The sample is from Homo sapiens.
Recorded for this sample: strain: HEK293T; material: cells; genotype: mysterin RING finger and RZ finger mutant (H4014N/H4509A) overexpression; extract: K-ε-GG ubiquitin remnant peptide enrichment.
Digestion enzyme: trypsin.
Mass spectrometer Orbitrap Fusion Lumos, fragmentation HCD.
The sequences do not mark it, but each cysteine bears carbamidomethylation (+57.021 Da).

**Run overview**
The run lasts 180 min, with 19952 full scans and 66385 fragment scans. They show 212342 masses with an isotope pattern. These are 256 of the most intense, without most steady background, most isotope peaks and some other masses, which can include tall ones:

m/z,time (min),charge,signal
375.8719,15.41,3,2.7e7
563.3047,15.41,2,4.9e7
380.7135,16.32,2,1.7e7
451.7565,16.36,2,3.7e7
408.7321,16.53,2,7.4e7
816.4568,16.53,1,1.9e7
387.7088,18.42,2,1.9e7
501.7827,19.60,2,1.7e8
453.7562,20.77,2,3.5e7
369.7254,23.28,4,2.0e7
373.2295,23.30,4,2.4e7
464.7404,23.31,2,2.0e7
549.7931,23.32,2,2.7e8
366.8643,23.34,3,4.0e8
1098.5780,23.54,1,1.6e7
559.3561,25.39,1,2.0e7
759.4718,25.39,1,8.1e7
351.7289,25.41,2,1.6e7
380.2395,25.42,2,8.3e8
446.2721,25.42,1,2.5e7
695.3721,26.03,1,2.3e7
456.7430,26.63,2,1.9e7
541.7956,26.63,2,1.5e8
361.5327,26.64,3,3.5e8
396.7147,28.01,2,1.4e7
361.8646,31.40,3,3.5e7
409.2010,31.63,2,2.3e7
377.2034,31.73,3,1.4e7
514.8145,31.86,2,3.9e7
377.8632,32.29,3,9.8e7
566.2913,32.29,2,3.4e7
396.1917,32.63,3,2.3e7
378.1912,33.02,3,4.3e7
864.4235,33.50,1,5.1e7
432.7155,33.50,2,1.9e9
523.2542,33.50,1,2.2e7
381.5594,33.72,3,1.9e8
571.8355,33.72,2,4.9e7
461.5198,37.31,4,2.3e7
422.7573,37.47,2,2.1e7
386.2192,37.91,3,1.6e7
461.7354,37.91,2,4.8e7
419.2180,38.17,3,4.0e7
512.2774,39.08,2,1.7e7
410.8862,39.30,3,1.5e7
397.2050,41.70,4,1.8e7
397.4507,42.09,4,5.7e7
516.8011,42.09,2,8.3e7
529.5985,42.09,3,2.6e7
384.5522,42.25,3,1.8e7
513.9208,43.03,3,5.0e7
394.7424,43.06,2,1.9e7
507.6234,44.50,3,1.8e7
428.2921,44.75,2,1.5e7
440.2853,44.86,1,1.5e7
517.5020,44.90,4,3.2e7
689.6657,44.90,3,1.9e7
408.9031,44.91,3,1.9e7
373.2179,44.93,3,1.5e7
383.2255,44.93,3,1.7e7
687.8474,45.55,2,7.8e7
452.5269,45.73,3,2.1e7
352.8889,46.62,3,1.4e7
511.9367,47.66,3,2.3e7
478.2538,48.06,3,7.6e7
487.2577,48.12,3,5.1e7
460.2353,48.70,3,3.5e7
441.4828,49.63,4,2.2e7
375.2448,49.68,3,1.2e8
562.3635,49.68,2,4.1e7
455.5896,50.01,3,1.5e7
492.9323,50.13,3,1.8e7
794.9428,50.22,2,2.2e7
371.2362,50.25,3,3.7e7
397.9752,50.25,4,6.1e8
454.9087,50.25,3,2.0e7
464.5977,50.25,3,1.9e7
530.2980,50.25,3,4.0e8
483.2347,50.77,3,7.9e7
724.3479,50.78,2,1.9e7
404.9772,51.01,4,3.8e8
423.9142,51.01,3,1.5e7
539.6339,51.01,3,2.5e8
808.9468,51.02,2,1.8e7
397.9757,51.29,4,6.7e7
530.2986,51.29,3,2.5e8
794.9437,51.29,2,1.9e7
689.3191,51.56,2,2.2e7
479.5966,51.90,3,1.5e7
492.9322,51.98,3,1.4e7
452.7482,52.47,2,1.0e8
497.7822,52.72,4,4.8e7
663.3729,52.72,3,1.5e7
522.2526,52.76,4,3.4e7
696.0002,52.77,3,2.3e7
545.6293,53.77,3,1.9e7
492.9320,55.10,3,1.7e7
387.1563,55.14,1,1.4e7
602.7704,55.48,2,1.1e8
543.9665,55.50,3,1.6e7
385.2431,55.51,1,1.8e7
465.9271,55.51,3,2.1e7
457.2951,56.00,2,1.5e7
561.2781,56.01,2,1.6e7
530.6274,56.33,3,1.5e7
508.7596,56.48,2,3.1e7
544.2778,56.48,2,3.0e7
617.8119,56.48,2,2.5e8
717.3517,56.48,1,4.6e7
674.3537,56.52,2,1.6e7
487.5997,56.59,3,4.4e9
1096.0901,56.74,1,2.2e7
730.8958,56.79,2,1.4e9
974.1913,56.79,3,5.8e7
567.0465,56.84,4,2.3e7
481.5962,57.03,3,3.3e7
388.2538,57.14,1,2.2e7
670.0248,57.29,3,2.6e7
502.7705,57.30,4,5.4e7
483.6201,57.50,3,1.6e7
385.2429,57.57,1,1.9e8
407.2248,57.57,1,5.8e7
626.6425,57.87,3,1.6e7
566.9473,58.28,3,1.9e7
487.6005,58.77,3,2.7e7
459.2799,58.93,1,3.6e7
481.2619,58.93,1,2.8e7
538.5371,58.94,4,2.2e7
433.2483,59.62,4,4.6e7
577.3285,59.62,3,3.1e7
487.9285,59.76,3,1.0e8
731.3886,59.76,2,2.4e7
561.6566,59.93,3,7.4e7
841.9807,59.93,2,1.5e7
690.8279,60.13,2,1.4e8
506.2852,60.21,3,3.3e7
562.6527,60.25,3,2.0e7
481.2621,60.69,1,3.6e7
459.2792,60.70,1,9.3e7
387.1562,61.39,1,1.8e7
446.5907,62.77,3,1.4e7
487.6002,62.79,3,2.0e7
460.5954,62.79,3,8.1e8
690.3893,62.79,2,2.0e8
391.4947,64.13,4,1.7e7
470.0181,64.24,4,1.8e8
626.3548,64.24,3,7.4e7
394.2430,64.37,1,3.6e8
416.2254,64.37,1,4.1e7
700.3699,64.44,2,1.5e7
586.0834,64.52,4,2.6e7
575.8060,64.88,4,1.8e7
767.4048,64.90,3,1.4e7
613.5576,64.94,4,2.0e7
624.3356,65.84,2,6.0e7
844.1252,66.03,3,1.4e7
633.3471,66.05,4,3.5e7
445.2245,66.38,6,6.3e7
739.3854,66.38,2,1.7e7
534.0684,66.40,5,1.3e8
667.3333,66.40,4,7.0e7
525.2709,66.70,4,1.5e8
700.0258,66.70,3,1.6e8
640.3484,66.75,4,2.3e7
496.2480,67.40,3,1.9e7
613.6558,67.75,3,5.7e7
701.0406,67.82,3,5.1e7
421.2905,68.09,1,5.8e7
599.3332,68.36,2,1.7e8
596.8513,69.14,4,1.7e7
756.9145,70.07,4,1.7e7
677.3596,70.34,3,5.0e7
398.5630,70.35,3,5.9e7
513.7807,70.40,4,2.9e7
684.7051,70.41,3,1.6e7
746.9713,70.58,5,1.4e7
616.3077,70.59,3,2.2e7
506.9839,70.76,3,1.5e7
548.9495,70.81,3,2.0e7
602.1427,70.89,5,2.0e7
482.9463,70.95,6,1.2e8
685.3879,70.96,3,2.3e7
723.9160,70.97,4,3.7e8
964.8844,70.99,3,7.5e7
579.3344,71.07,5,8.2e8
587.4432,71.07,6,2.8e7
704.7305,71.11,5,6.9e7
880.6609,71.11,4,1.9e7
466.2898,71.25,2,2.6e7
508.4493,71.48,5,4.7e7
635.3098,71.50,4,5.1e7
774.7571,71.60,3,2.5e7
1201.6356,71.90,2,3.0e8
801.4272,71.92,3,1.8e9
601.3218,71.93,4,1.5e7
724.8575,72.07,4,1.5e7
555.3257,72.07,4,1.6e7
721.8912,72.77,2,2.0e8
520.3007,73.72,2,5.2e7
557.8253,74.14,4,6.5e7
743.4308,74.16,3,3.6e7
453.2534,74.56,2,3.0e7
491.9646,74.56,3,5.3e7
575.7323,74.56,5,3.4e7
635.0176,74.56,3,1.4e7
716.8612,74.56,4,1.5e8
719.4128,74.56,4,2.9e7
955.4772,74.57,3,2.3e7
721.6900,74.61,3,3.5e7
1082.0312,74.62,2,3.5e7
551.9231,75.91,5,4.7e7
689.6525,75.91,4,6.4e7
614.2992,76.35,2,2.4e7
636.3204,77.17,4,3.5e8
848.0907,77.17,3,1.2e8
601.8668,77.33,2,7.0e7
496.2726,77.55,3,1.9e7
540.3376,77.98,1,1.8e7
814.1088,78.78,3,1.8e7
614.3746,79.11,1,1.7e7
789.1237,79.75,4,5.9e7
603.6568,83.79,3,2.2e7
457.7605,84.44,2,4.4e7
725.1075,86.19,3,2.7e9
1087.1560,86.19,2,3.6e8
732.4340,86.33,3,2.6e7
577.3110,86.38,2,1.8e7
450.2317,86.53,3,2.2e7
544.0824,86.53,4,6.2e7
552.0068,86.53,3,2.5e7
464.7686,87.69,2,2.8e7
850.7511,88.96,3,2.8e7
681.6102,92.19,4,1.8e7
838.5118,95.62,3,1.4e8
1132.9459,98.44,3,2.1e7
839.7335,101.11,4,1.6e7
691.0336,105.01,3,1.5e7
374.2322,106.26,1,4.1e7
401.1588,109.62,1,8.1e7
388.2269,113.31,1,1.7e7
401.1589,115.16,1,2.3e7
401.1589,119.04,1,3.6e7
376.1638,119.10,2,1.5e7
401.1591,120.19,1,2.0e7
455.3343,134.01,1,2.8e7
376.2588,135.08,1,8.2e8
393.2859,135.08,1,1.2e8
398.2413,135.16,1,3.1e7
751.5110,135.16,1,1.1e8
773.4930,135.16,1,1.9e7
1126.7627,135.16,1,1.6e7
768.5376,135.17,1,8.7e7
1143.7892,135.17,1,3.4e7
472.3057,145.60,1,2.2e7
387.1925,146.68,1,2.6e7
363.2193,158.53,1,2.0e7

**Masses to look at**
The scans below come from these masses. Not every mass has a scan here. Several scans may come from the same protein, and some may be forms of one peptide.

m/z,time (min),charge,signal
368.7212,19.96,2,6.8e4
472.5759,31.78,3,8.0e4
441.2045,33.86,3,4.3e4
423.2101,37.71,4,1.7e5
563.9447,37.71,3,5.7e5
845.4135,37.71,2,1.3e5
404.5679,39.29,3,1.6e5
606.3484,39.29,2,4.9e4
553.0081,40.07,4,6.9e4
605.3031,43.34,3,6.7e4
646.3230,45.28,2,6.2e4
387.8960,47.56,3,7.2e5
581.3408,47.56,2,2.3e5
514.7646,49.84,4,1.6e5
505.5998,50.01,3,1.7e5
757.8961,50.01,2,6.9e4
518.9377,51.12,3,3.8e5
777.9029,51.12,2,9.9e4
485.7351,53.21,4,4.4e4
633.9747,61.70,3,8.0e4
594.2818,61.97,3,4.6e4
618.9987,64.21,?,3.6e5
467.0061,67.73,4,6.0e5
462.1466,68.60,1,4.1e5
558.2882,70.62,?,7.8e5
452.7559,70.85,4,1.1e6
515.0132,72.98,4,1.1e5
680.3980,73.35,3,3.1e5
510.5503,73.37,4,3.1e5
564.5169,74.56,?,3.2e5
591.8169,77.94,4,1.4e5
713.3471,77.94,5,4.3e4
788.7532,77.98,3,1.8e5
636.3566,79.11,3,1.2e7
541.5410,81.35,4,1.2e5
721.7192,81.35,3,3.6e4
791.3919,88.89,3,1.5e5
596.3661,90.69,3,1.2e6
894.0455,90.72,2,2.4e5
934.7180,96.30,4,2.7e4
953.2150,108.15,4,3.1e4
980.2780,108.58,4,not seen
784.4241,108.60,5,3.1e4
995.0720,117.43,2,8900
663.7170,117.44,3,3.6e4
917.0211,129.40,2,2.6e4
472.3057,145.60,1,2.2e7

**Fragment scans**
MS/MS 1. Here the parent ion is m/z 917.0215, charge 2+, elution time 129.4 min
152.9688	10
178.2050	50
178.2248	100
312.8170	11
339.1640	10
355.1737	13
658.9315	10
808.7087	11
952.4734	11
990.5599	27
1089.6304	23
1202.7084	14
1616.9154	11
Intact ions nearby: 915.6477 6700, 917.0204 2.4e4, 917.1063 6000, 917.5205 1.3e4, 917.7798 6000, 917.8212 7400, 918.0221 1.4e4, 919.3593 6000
Marked peaks: [(990.5599, "y10+"), (1089.6304, "y11+"), (1202.7084, "y12+"), (355.1737, "internal-PWA")]
Call: YLPWALVASMLAGSLLK (toss-up)

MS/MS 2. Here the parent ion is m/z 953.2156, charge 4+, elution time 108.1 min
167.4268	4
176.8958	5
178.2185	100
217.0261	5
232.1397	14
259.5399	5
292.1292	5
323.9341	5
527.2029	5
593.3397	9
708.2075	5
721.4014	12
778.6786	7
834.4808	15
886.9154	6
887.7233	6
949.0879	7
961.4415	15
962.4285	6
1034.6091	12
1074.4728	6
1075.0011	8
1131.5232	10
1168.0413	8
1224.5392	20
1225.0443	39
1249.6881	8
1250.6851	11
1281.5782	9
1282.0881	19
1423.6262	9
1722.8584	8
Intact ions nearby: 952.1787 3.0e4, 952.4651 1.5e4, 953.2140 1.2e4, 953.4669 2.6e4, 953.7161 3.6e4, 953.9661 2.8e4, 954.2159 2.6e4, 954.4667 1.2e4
Marked peaks: [(232.1397, "y2+"), (593.3397, "y5+"), (721.4014, "y6+"), (834.4808, "y7+"), (1034.6091, "y9+"), (1249.6881, "y11+"), (961.4415, "b17++"), (1074.4728, "b19++"), (1131.5232, "b20++"), (1224.5392, "b22++"), (1423.6262, "b26-NH3++"), (292.1292, "internal-FGS"), (1225.0443, "b22++ isotope"), (1250.6851, "y11+ isotope")]
Call: MGPHFYGFGSQLLHFDSPENADISQSLLQTFIGR (very likely)

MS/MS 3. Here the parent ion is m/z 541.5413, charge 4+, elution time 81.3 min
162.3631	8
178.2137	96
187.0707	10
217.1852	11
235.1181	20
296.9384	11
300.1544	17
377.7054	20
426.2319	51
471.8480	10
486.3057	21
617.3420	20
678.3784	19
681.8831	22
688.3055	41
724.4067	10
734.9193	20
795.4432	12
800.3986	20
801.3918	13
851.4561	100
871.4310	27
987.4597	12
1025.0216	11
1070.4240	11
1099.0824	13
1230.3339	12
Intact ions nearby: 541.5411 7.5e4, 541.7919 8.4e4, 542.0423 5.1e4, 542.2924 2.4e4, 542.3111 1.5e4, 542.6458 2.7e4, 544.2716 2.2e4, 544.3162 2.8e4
Marked peaks: [(486.3057, "y4+"), (617.3420, "y5+"), (377.7054, "y6++"), (851.4561, "y7+"), (426.2319, "y7++"), (681.8831, "y12++"), (688.3055, "b6+"), (801.3918, "b7+"), (987.4597, "b9+"), (187.0707, "internal-GE"), (235.1181, "internal-PH"), (300.1544, "internal-IGE")]
Call: K(gg)MAAGDIGELLVPHMPTIR (very likely)

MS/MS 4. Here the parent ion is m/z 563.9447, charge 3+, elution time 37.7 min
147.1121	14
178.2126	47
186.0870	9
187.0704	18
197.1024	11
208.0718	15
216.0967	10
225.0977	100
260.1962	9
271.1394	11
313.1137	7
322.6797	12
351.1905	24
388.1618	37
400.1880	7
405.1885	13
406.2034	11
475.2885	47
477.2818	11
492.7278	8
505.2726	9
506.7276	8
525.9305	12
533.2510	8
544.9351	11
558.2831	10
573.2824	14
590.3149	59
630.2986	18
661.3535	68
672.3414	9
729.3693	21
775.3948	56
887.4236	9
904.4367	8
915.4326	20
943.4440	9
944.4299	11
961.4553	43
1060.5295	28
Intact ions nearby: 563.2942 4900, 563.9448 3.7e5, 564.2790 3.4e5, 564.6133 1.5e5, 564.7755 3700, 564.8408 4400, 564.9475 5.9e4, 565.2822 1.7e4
Marked peaks: [(147.1121, "y1+"), (260.1962, "y2+"), (475.2885, "y4+"), (590.3149, "y5+"), (661.3535, "y6+"), (775.3948, "y7+"), (904.4367, "y8+"), (961.4553, "y9+"), (1060.5295, "y10+"), (225.0977, "b2+"), (388.1618, "b3+"), (630.2986, "b4+"), (729.3693, "b5+"), (915.4326, "b7+"), (573.2824, "y5-NH3+"), (943.4440, "y9-H2O+"), (944.4299, "y9-NH3+"), (506.7276, "b8-NH3++"), (197.1024, "a2+"), (186.0870, "internal-NA"), (187.0704, "internal-GE"), (216.0967, "internal-SQ")]
Call: SHYK(gg)VGENADSQIK (near certain)

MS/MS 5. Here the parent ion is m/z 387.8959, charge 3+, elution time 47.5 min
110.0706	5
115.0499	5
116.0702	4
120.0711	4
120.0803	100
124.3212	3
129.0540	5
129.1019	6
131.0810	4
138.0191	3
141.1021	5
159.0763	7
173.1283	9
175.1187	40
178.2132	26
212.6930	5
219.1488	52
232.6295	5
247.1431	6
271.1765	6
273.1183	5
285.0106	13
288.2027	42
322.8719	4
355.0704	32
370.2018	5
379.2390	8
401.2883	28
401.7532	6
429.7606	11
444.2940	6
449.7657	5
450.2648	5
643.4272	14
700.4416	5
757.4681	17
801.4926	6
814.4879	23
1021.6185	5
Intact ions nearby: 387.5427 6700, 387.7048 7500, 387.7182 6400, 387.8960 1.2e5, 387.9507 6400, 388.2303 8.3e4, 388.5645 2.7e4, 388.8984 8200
Marked peaks: [(175.1187, "y1+"), (288.2027, "y2+"), (401.2883, "y3+"), (643.4272, "y4+"), (757.4681, "y5+"), (379.2390, "y5++"), (814.4879, "y6+"), (247.1431, "b2+"), (271.1765, "y2-NH3+"), (449.7657, "y7-NH3++"), (219.1488, "a2+"), (131.0810, "internal-TG-CO"), (159.0763, "internal-TG"), (273.1183, "internal-TGN"), (120.0803, "immonium F"), (450.2648, "y7-NH3++ isotope")]
Call: FVTGNK(gg)ILR (near certain)

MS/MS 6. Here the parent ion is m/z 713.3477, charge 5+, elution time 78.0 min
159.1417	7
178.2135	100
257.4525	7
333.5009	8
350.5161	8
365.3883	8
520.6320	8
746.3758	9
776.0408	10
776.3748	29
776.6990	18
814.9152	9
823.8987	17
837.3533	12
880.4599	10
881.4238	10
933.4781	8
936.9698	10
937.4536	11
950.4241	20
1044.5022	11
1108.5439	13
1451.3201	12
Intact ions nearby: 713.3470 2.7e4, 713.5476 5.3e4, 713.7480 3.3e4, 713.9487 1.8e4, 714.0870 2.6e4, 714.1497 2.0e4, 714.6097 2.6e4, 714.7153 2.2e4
Marked peaks: [(814.9152, "y12++"), (936.9698, "y14++"), (1108.5439, "y17++"), (837.3533, "b7+"), (950.4241, "b8+"), (937.4536, "y7-NH3+")]
Call: SDYDREALLGVQEDVDEYVK(gg)LGHEEQQKR (long shot); alternatively SDYDREALLGVQEDVDEYVKLGHEEQQK(gg)R (long shot)

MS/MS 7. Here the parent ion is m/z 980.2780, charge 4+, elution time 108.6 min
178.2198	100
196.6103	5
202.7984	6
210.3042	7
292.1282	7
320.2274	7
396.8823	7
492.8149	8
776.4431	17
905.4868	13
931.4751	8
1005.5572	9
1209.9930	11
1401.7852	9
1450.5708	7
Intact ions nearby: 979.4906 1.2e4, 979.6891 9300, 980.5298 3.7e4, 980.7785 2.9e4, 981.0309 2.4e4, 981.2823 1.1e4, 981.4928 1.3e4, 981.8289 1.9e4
Marked peaks: [(776.4431, "y8+"), (905.4868, "y9+"), (292.1282, "b2+")]
Call: YQPFK(gg)PLSIGGIIILKDTSEDIEELVEPVAAHGPK (long shot); alternatively YQPFKPLSIGGIIILK(gg)DTSEDIEELVEPVAAHGPK (long shot)

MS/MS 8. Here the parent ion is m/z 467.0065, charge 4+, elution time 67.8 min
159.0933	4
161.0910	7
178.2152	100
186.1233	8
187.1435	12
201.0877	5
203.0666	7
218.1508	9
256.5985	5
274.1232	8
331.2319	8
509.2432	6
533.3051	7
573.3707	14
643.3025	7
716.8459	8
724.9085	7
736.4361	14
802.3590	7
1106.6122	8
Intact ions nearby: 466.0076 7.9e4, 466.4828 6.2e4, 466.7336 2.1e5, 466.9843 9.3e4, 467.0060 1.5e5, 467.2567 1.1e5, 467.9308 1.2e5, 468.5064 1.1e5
Marked peaks: [(218.1508, "y2+"), (331.2319, "y3+"), (573.3707, "y4+"), (736.4361, "y5+"), (1106.6122, "y8+"), (724.9085, "y11++"), (187.1435, "a2+")]
Call: LTSDDVKEQIYK(gg)LAK (very likely)

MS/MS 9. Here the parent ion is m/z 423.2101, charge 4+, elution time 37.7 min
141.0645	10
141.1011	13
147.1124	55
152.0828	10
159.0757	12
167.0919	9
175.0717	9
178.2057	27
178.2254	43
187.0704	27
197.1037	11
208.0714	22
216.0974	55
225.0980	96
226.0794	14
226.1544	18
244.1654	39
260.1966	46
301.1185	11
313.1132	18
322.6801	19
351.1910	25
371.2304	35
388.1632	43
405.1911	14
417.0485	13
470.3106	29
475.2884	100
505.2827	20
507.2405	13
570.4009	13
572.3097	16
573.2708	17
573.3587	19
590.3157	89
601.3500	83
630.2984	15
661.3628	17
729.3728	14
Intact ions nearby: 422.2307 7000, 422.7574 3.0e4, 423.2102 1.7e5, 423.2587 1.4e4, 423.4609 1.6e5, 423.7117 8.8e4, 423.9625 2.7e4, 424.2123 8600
The same neutral mass as scan 4, in a different charge state and at about the same time. Shared peaks include scan 4's b3+, b4+, b5+, y1+, y2+, y4+, y5+ and y6+.
Marked peaks: [(147.1124, "y1+"), (260.1966, "y2+"), (475.2884, "y4+"), (590.3157, "y5+"), (661.3628, "y6+"), (225.0980, "b2+"), (388.1632, "b3+"), (630.2984, "b4+"), (729.3728, "b5+"), (371.2304, "y3-NH3+"), (572.3097, "y5-H2O+"), (197.1037, "a2+"), (159.0757, "internal-GE-CO"), (187.0704, "internal-GE"), (216.0974, "internal-SQ")]
Call: SHYK(gg)VGENADSQIK (near certain)

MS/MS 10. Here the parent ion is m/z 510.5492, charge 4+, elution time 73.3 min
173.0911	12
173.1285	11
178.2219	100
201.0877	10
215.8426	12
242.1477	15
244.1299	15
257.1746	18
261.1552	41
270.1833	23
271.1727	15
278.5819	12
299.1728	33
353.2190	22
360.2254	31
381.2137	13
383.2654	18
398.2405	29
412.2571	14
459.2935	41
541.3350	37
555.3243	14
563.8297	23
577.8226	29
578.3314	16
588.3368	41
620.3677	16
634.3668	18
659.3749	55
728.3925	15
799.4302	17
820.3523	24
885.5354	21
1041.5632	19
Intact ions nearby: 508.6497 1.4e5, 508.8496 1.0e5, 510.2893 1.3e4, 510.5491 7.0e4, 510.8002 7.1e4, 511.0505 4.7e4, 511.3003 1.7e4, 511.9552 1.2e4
Marked peaks: [(261.1552, "y2+"), (360.2254, "y3+"), (459.2935, "y4+"), (588.3368, "y5+"), (659.3749, "y6+"), (885.5354, "y8+"), (541.3350, "b5+"), (271.1727, "b5++"), (799.4302, "b7+"), (1041.5632, "b8+"), (577.8226, "b9++"), (634.3668, "b10++"), (244.1299, "y2-NH3+"), (173.0911, "internal-AE-CO"), (201.0877, "internal-AE")]
Call: LKDAIEEK(gg)IIIAEVVNK (near certain)

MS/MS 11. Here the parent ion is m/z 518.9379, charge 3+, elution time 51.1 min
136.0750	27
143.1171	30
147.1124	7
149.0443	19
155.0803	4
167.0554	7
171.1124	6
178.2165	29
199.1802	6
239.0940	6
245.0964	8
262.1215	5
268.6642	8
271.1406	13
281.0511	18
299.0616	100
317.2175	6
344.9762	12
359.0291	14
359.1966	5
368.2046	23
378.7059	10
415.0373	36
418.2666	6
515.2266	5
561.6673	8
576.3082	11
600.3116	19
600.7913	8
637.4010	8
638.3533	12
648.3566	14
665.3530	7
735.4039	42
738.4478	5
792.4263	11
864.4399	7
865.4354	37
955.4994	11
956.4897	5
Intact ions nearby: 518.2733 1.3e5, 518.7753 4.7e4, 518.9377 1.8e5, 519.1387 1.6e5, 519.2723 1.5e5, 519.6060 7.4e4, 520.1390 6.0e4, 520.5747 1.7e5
Marked peaks: [(147.1124, "y1+"), (317.2175, "y3+"), (418.2666, "y4+"), (638.3533, "y6+"), (735.4039, "y7+"), (368.2046, "y7++"), (792.4263, "y8+"), (955.4994, "y9+"), (600.3116, "b4+"), (359.1966, "y7-H2O++"), (136.0750, "immonium Y")]
Call: LK(gg)PM(ox)YGPGYTGLK (near certain)

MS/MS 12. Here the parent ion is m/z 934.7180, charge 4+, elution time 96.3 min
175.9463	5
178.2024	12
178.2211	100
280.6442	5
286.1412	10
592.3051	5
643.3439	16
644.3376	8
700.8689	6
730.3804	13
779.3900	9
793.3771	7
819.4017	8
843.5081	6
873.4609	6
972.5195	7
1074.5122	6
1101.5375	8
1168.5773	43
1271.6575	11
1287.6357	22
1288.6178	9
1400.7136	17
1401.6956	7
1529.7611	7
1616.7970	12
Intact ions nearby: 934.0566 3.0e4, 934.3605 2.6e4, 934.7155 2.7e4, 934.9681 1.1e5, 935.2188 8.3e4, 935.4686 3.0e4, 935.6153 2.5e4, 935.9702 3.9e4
Marked peaks: [(643.3439, "y5+"), (730.3804, "y6+"), (972.5195, "y7+"), (1101.5375, "y8+"), (1271.6575, "y10+"), (779.3900, "y19+++"), (286.1412, "b3+"), (819.4017, "b8+"), (1074.5122, "b11+"), (1287.6357, "b13+"), (1400.7136, "b14+"), (700.8689, "b14++"), (873.4609, "b17++"), (1168.5773, "b22++"), (1401.6956, "y24-H2O++")]
Call: DGIEPGHIPGTVNIPFTDFLSQEGLEK(gg)SPEEIR (very likely)

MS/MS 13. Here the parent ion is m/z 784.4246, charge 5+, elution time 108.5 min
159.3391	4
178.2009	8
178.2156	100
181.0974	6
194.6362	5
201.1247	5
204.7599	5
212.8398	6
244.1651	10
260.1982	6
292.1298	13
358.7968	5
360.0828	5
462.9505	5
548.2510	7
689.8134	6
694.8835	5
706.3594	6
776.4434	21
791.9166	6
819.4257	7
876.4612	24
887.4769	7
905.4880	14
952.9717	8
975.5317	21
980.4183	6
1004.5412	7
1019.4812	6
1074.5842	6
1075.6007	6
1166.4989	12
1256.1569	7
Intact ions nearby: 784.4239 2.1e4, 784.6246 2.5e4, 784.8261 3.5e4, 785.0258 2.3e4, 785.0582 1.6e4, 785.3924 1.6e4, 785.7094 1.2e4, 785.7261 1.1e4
Marked peaks: [(244.1651, "y2+"), (776.4434, "y8+"), (905.4880, "y9+"), (1004.5412, "y10+"), (292.1298, "b2+"), (1074.5842, "b9+"), (887.4769, "y9-H2O+")]
Call: YQPFKPLSIGGIIILK(gg)DTSEDIEELVEPVAAHGPK (long shot); alternatively YQPFK(gg)PLSIGGIIILKDTSEDIEELVEPVAAHGPK (long shot)

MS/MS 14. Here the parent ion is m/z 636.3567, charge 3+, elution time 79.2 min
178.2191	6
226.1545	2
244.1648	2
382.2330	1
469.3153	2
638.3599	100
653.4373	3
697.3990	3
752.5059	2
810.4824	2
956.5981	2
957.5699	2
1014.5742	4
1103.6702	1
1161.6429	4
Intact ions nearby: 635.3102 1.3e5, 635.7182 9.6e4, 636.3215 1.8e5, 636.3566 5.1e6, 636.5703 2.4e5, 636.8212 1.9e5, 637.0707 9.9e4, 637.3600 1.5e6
Marked peaks: nothing assigned
Call: no reliable match

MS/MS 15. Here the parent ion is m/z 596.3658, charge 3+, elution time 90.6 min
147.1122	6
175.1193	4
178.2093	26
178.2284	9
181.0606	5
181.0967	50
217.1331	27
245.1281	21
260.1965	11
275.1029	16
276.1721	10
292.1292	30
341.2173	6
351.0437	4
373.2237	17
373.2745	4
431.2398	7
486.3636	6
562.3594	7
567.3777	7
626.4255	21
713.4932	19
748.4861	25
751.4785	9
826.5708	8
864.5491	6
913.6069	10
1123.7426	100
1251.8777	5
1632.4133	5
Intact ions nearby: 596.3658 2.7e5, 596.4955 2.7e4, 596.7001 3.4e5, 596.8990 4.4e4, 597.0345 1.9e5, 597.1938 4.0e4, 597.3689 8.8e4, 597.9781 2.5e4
Marked peaks: [(147.1122, "y1+"), (260.1965, "y2+"), (373.2745, "y3+"), (486.3636, "y4+"), (713.4932, "y7+"), (826.5708, "y8+"), (913.6069, "y9+"), (1123.7426, "y11+"), (626.4255, "y12++"), (748.4861, "y14++"), (292.1292, "b2+"), (275.1029, "b2-NH3+"), (217.1331, "internal-PF-CO"), (245.1281, "internal-PF"), (276.1721, "internal-FK"), (341.2173, "internal-IGGI"), (373.2237, "internal-PFK")]
Call: YQPFKPLSIGGIIILK (near certain)

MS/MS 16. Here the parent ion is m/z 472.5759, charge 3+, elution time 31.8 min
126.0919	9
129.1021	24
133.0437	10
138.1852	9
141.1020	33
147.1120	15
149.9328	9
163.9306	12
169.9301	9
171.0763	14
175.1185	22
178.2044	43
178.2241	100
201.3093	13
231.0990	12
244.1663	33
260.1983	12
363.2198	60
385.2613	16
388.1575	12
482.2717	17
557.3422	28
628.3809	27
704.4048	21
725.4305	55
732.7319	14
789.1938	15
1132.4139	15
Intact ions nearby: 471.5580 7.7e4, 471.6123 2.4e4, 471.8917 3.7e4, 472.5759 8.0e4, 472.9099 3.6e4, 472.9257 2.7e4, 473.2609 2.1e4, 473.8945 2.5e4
Marked peaks: [(147.1120, "y1+"), (244.1663, "y2+"), (557.3422, "y4+"), (628.3809, "y5+"), (725.4305, "y6+"), (363.2198, "y6++"), (231.0990, "b2+"), (129.1021, "y1-H2O+"), (482.2717, "internal-PAAK(gg)")]
Call: TENSTSAPAAK(gg)PK (near certain)

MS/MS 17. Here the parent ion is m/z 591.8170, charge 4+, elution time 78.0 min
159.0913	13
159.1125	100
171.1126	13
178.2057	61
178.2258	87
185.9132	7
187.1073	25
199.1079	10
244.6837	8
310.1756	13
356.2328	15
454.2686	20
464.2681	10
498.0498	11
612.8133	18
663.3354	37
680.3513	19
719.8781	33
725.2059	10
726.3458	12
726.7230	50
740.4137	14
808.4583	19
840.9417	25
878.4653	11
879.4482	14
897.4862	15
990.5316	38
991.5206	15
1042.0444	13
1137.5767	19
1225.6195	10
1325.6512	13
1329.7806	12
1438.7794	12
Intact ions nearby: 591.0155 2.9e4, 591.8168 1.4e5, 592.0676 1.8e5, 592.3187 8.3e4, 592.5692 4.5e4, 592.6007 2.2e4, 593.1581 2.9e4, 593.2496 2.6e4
Marked peaks: [(310.1756, "y2+"), (680.3513, "y5+"), (808.4583, "y6+"), (454.2686, "y7++"), (1137.5767, "y9+"), (612.8133, "y10++"), (1325.6512, "y11+"), (663.3354, "y11++"), (719.8781, "y12++"), (840.9417, "y13++"), (897.4862, "y14++"), (990.5316, "y15++"), (726.7230, "y17+++"), (187.1073, "b2+"), (159.1125, "a2+"), (171.1126, "internal-PT-CO"), (199.1079, "internal-PT"), (356.2328, "internal-LK(gg)"), (740.4137, "internal-PTWLK(gg)"), (159.0913, "immonium W")]
Call: SVPTWLK(gg)LTSDDVKEQIYK (near certain)

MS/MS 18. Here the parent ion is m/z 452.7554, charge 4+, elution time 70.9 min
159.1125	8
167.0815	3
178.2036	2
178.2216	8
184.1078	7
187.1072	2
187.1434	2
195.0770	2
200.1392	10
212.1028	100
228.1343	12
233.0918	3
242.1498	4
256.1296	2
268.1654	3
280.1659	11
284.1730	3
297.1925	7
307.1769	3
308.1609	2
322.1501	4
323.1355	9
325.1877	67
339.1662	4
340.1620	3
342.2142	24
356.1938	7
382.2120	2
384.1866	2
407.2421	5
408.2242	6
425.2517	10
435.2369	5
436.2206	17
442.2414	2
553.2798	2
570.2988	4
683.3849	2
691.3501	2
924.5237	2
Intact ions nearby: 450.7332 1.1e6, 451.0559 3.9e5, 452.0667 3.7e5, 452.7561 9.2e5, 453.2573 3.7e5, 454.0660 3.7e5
Marked peaks: [(284.1730, "y2+"), (442.2414, "y4+"), (570.2988, "y5+"), (683.3849, "y6+"), (924.5237, "y8+"), (187.1072, "b2+"), (553.2798, "y5-NH3+"), (268.1654, "b3-H2O+"), (159.1125, "a2+")]
Call: VSVENIK(gg)QLLQSAHK (very likely)

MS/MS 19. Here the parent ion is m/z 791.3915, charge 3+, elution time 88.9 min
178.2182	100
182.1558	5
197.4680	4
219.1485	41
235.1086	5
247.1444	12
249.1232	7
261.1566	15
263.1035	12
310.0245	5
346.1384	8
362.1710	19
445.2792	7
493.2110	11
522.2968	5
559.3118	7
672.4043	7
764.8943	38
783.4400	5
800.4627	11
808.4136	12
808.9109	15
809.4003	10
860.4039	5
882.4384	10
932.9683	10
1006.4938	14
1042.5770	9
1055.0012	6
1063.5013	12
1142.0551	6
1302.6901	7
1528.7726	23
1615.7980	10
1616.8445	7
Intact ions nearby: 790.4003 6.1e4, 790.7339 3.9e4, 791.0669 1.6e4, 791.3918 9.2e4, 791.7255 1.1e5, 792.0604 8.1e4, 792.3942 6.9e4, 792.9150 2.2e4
Marked peaks: [(261.1566, "y2+"), (445.2792, "y4+"), (559.3118, "y5+"), (672.4043, "y6+"), (800.4627, "y7+"), (1302.6901, "y10+"), (1528.7726, "y12+"), (764.8943, "y12++"), (1615.7980, "y13+"), (808.4136, "y13++"), (1063.5013, "y17++"), (247.1444, "b2+"), (362.1710, "b3+"), (783.4400, "y7-NH3+"), (1055.0012, "y17-NH3++"), (219.1485, "a2+"), (235.1086, "internal-FS"), (249.1232, "internal-FT"), (263.1035, "internal-FD"), (808.9109, "y13++ isotope")]
Call: VFDFTFSPEEMK(gg)QLNALNK (near certain)

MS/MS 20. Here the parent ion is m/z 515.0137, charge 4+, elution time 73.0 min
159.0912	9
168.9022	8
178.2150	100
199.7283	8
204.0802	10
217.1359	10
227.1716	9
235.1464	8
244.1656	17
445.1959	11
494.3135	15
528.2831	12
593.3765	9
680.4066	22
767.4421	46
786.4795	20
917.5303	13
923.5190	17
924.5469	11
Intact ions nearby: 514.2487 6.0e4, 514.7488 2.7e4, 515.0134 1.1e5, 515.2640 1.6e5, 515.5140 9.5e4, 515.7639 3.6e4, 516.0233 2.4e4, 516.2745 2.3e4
Marked peaks: [(244.1656, "y2+"), (494.3135, "y4+"), (593.3765, "y5+"), (680.4066, "y6+"), (767.4421, "y7+"), (923.5190, "y9+"), (528.2831, "b4+")]
Call: DGK(gg)LPFCAMGVSSVIHPK (very likely)

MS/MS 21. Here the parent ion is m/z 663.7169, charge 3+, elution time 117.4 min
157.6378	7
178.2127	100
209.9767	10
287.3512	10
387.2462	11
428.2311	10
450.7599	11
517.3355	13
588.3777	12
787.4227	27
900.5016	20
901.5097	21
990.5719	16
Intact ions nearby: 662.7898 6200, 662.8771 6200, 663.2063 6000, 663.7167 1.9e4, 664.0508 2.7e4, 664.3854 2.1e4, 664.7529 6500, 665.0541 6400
Marked peaks: [(517.3355, "y5+"), (588.3777, "y6+"), (990.5719, "y10+"), (787.4227, "b6+"), (900.5016, "b7+"), (450.7599, "b7++"), (901.5097, "y9-H2O+")]
Call: RYLPWALVASMLAGSLLK (very likely)

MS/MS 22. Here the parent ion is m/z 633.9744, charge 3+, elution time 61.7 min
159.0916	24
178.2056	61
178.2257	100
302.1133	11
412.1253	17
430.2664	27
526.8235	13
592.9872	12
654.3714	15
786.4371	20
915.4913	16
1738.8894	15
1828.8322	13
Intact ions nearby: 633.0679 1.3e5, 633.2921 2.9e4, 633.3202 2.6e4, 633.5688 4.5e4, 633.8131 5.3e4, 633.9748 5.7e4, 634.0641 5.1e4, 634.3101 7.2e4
Marked peaks: [(430.2664, "y4+"), (786.4371, "y7+"), (915.4913, "y8+"), (654.3714, "y6-H2O+"), (159.0916, "immonium W")]
Call: K(gg)QDPDTWENELPVSK (toss-up)

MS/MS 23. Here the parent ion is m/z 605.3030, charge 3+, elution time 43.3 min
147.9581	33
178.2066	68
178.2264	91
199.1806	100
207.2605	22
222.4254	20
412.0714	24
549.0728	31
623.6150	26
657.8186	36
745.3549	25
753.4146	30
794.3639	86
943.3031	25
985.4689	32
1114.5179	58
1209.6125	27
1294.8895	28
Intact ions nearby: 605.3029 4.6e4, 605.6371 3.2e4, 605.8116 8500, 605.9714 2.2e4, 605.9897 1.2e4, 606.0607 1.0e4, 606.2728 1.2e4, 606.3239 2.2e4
Marked peaks: [(985.4689, "y8+"), (1114.5179, "y9+"), (657.8186, "y11++"), (794.3639, "y14++"), (199.1806, "a2+")]
Call: LLSDATVEK(gg)DESHAGK (likely); alternatively LLSDATVEKDESHAGK(gg) (long shot)

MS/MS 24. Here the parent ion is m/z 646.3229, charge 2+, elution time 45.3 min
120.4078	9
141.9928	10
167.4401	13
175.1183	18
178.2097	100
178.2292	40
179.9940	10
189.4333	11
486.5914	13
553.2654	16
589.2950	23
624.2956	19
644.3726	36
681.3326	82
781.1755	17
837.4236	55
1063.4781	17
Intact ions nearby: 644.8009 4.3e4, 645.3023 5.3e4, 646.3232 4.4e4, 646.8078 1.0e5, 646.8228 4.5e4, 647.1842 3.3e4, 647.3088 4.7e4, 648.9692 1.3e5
Marked peaks: [(175.1183, "y1+"), (553.2654, "y5+"), (681.3326, "y7+"), (837.4236, "y9+")]
Call: (pyro)-QTK(gg)GVGASGSFR (very likely)

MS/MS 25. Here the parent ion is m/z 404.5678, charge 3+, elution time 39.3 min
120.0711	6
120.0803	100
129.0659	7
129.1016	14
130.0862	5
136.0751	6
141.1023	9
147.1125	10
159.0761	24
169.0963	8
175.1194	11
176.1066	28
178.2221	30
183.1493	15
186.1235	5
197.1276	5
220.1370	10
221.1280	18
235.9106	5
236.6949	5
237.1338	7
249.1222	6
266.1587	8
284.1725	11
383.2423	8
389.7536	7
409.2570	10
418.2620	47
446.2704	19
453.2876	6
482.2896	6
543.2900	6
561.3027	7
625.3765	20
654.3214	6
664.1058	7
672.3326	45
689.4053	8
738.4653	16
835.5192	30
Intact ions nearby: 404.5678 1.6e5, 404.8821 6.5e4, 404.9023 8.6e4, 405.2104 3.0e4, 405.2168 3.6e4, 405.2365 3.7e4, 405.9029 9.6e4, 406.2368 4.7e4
Marked peaks: [(147.1125, "y1+"), (284.1725, "y2+"), (383.2423, "y3+"), (625.3765, "y4+"), (738.4653, "y5+"), (835.5192, "y6+"), (418.2620, "y6++"), (482.2896, "y8++"), (249.1222, "b2+"), (129.1016, "y1-H2O+"), (130.0862, "y1-NH3+"), (221.1280, "a2+"), (129.0659, "internal-GA"), (141.1023, "internal-AP-CO"), (159.0761, "internal-TG"), (169.0963, "internal-AP"), (237.1338, "internal-VH"), (120.0803, "immonium F")]
Call: FTGAPLK(gg)VHK (near certain)

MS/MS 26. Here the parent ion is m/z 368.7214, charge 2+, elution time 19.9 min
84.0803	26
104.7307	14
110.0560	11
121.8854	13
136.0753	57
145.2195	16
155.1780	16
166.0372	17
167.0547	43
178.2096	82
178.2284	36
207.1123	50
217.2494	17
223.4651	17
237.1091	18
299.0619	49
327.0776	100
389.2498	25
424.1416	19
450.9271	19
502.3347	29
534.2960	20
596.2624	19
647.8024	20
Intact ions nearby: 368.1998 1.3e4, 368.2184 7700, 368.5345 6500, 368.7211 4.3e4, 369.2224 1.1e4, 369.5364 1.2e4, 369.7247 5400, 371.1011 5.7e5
Marked peaks: [(502.3347, "y5+"), (207.1123, "a2+"), (84.0803, "immonium K-NH3")]
Call: FSAGKVK (long shot)

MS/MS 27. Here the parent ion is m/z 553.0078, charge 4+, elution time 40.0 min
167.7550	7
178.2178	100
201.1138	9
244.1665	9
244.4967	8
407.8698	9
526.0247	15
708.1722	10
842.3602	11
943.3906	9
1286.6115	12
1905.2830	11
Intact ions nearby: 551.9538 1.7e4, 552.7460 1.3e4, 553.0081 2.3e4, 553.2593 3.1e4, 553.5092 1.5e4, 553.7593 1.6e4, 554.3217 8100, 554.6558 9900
Marked peaks: [(244.1665, "y2+"), (842.3602, "y6+"), (943.3906, "y7+")]
Call: EQLK(gg)GHETQTTCWDHPK (toss-up)

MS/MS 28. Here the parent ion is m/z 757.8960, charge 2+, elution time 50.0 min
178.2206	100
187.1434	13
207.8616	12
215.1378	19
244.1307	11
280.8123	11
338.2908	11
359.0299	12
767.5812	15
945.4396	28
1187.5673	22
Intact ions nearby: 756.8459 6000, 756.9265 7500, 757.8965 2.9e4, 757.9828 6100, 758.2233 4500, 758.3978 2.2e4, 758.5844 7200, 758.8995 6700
Marked peaks: [(945.4396, "y8+"), (1187.5673, "y9+"), (215.1378, "b2+"), (187.1434, "a2+")]
Call: TIIK(gg)SGDQTFYK (very likely)

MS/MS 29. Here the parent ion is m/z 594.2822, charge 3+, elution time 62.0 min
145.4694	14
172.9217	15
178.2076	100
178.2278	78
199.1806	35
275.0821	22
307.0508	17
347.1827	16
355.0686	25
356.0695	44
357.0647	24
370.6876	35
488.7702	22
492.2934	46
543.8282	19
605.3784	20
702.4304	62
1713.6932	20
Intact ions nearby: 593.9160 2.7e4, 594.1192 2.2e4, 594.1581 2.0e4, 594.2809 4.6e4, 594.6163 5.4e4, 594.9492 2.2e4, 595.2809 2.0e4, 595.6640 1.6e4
Marked peaks: [(492.2934, "y4+"), (605.3784, "y5+"), (702.4304, "y6+"), (275.0821, "b2+")]
Call: CNICK(gg)ECPIIGFR (very likely)

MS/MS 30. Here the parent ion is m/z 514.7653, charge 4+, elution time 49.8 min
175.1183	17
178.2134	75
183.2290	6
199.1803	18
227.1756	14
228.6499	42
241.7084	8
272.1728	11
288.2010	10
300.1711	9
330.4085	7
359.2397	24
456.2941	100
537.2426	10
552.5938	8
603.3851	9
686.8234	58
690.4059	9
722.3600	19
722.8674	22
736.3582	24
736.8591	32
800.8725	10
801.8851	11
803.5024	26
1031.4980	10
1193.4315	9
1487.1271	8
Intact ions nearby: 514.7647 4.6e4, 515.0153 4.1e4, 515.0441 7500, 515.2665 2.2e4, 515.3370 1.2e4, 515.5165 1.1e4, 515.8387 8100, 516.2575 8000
Marked peaks: [(175.1183, "y1+"), (288.2010, "y2+"), (359.2397, "y3+"), (456.2941, "y4+"), (228.6499, "y4++"), (300.1711, "b2+"), (686.8234, "b10++"), (736.3582, "b11++"), (800.8725, "b12++"), (272.1728, "a2+"), (736.8591, "b11++ isotope")]
Call: LWNTK(gg)HHPEDVEPALR (near certain)

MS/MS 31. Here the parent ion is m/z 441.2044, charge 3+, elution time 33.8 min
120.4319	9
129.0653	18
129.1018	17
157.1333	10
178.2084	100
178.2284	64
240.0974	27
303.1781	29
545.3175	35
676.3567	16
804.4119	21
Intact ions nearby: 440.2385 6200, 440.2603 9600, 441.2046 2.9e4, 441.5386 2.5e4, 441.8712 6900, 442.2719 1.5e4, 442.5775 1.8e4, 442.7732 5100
Marked peaks: [(303.1781, "y2+"), (545.3175, "y3+"), (676.3567, "y4+"), (804.4119, "y5+"), (240.0974, "b2-H2O+")]
Call: EQMEQMK(gg)QR (near certain)

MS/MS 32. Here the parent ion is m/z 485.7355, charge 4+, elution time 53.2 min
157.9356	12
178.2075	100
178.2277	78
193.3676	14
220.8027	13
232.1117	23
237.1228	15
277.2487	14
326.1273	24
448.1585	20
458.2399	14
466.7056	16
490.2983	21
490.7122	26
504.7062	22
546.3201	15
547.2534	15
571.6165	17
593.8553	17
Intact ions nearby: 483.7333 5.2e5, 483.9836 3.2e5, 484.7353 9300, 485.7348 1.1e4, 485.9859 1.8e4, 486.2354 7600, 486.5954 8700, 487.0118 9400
Marked peaks: [(490.2983, "y3+"), (448.1585, "b7++"), (504.7062, "b8++"), (232.1117, "a2+")]
Call: CVDDHMHLIPTMTK(gg)K (toss-up); alternatively CVDDHMHLIPTMTKK(gg) (long shot)

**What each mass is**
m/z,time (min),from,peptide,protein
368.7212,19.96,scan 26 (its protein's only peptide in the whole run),FSAGKVK (only a guess),"ZBBX, if the peptide is right (rests on one peptide)"
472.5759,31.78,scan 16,TENSTSAPAAK(gg)PK,H1-0
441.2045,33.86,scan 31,EQMEQMK(gg)QR,FAM50A
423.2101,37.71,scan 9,SHYK(gg)VGENADSQIK,H1-0
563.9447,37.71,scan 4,SHYK(gg)VGENADSQIK,H1-0
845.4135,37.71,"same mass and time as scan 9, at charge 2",SHYK(gg)VGENADSQIK,H1-0
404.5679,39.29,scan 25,FTGAPLK(gg)VHK,MTX1
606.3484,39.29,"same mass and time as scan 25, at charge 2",FTGAPLK(gg)VHK,MTX1
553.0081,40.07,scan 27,EQLK(gg)GHETQTTCWDHPK (uncertain),"DMD (or a close relative), if the peptide is right"
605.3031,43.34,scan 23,LLSDATVEK(gg)DESHAGK (site uncertain),FAM50A
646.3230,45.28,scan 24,(pyro)-QTK(gg)GVGASGSFR,H1-0
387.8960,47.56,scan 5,FVTGNK(gg)ILR,RPS13
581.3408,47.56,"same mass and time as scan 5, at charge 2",FVTGNK(gg)ILR,RPS13
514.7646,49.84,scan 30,LWNTK(gg)HHPEDVEPALR,AKR1A1
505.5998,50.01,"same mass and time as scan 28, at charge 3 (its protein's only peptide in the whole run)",TIIK(gg)SGDQTFYK,PDCD2L (rests on one peptide)
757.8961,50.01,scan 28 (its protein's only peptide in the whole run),TIIK(gg)SGDQTFYK,PDCD2L (rests on one peptide)
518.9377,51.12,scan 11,LK(gg)PM(ox)YGPGYTGLK,USP13
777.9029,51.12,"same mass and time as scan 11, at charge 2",LK(gg)PM(ox)YGPGYTGLK,USP13
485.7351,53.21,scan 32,CVDDHMHLIPTMTK(gg)K (uncertain),"FAM136A, if the peptide is right"
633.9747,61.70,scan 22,K(gg)QDPDTWENELPVSK (uncertain),"USP13, if the peptide is right"
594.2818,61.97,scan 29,CNICK(gg)ECPIIGFR,DMD (or a close relative)
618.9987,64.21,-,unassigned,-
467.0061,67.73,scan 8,LTSDDVKEQIYK(gg)LAK,RPS13
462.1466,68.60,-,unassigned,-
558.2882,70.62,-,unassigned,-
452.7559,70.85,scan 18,VSVENIK(gg)QLLQSAHK,CIAPIN1
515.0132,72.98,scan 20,DGK(gg)LPFCAMGVSSVIHPK,CPOX
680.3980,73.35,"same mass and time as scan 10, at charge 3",LKDAIEEK(gg)IIIAEVVNK,MYO1B
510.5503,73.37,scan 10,LKDAIEEK(gg)IIIAEVVNK,MYO1B
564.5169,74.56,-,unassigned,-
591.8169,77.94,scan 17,SVPTWLK(gg)LTSDDVKEQIYK,RPS13
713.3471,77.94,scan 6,SDYDREALLGVQEDVDEYVK(gg)LGHEEQQKR (only a guess),"RCN2, if the peptide is right"
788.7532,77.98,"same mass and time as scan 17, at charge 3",SVPTWLK(gg)LTSDDVKEQIYK,RPS13
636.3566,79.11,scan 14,unassigned,-
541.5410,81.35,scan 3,K(gg)MAAGDIGELLVPHMPTIR,USP13
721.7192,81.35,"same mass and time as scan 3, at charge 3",K(gg)MAAGDIGELLVPHMPTIR,USP13
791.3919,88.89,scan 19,VFDFTFSPEEMK(gg)QLNALNK,AKR1A1
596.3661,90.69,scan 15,YQPFKPLSIGGIIILK,PSMD1
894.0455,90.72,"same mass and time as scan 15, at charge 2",YQPFKPLSIGGIIILK,PSMD1
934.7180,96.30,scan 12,DGIEPGHIPGTVNIPFTDFLSQEGLEK(gg)SPEEIR,MPST
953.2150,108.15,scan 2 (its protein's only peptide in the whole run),MGPHFYGFGSQLLHFDSPENADISQSLLQTFIGR,GINS3 (rests on one peptide)
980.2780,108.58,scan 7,YQPFK(gg)PLSIGGIIILKDTSEDIEELVEPVAAHGPK (only a guess),"PSMD1, if the peptide is right"
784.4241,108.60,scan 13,YQPFKPLSIGGIIILK(gg)DTSEDIEELVEPVAAHGPK (only a guess),"PSMD1, if the peptide is right"
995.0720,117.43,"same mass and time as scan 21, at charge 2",RYLPWALVASMLAGSLLK,FITM2
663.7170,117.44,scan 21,RYLPWALVASMLAGSLLK,FITM2
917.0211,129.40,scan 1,YLPWALVASMLAGSLLK (uncertain),"FITM2, if the peptide is right"
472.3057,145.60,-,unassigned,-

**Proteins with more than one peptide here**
- Scans 3 and 11: 2 peptides of Ubiquitin carboxyl-terminal hydrolase 13 (USP13, Q92995). These scans cover residues 18-36 and 327-339 of its 863 residues. Scan 22 may belong here too.
- Scans 4, 9, 16 and 24: 3 peptides of Histone H1.0 (H1-0, P07305). These scans cover residues 2-14, 56-69 and 83-94 of its 194 residues.
- Scans 5, 8 and 17: 3 peptides of Small ribosomal subunit protein uS15 (RPS13, P62277). These scans cover residues 21-42 and 65-73 of its 151 residues.
- Scans 19 and 30: 2 peptides of Aldo-keto reductase family 1 member A1 (AKR1A1, P14550). These scans cover residues 81-96 and 276-294 of its 325 residues.
- Scans 23 and 31: 2 peptides of Protein FAM50A (FAM50A, Q14320). These scans cover residues 26-34 and 290-305 of its 339 residues.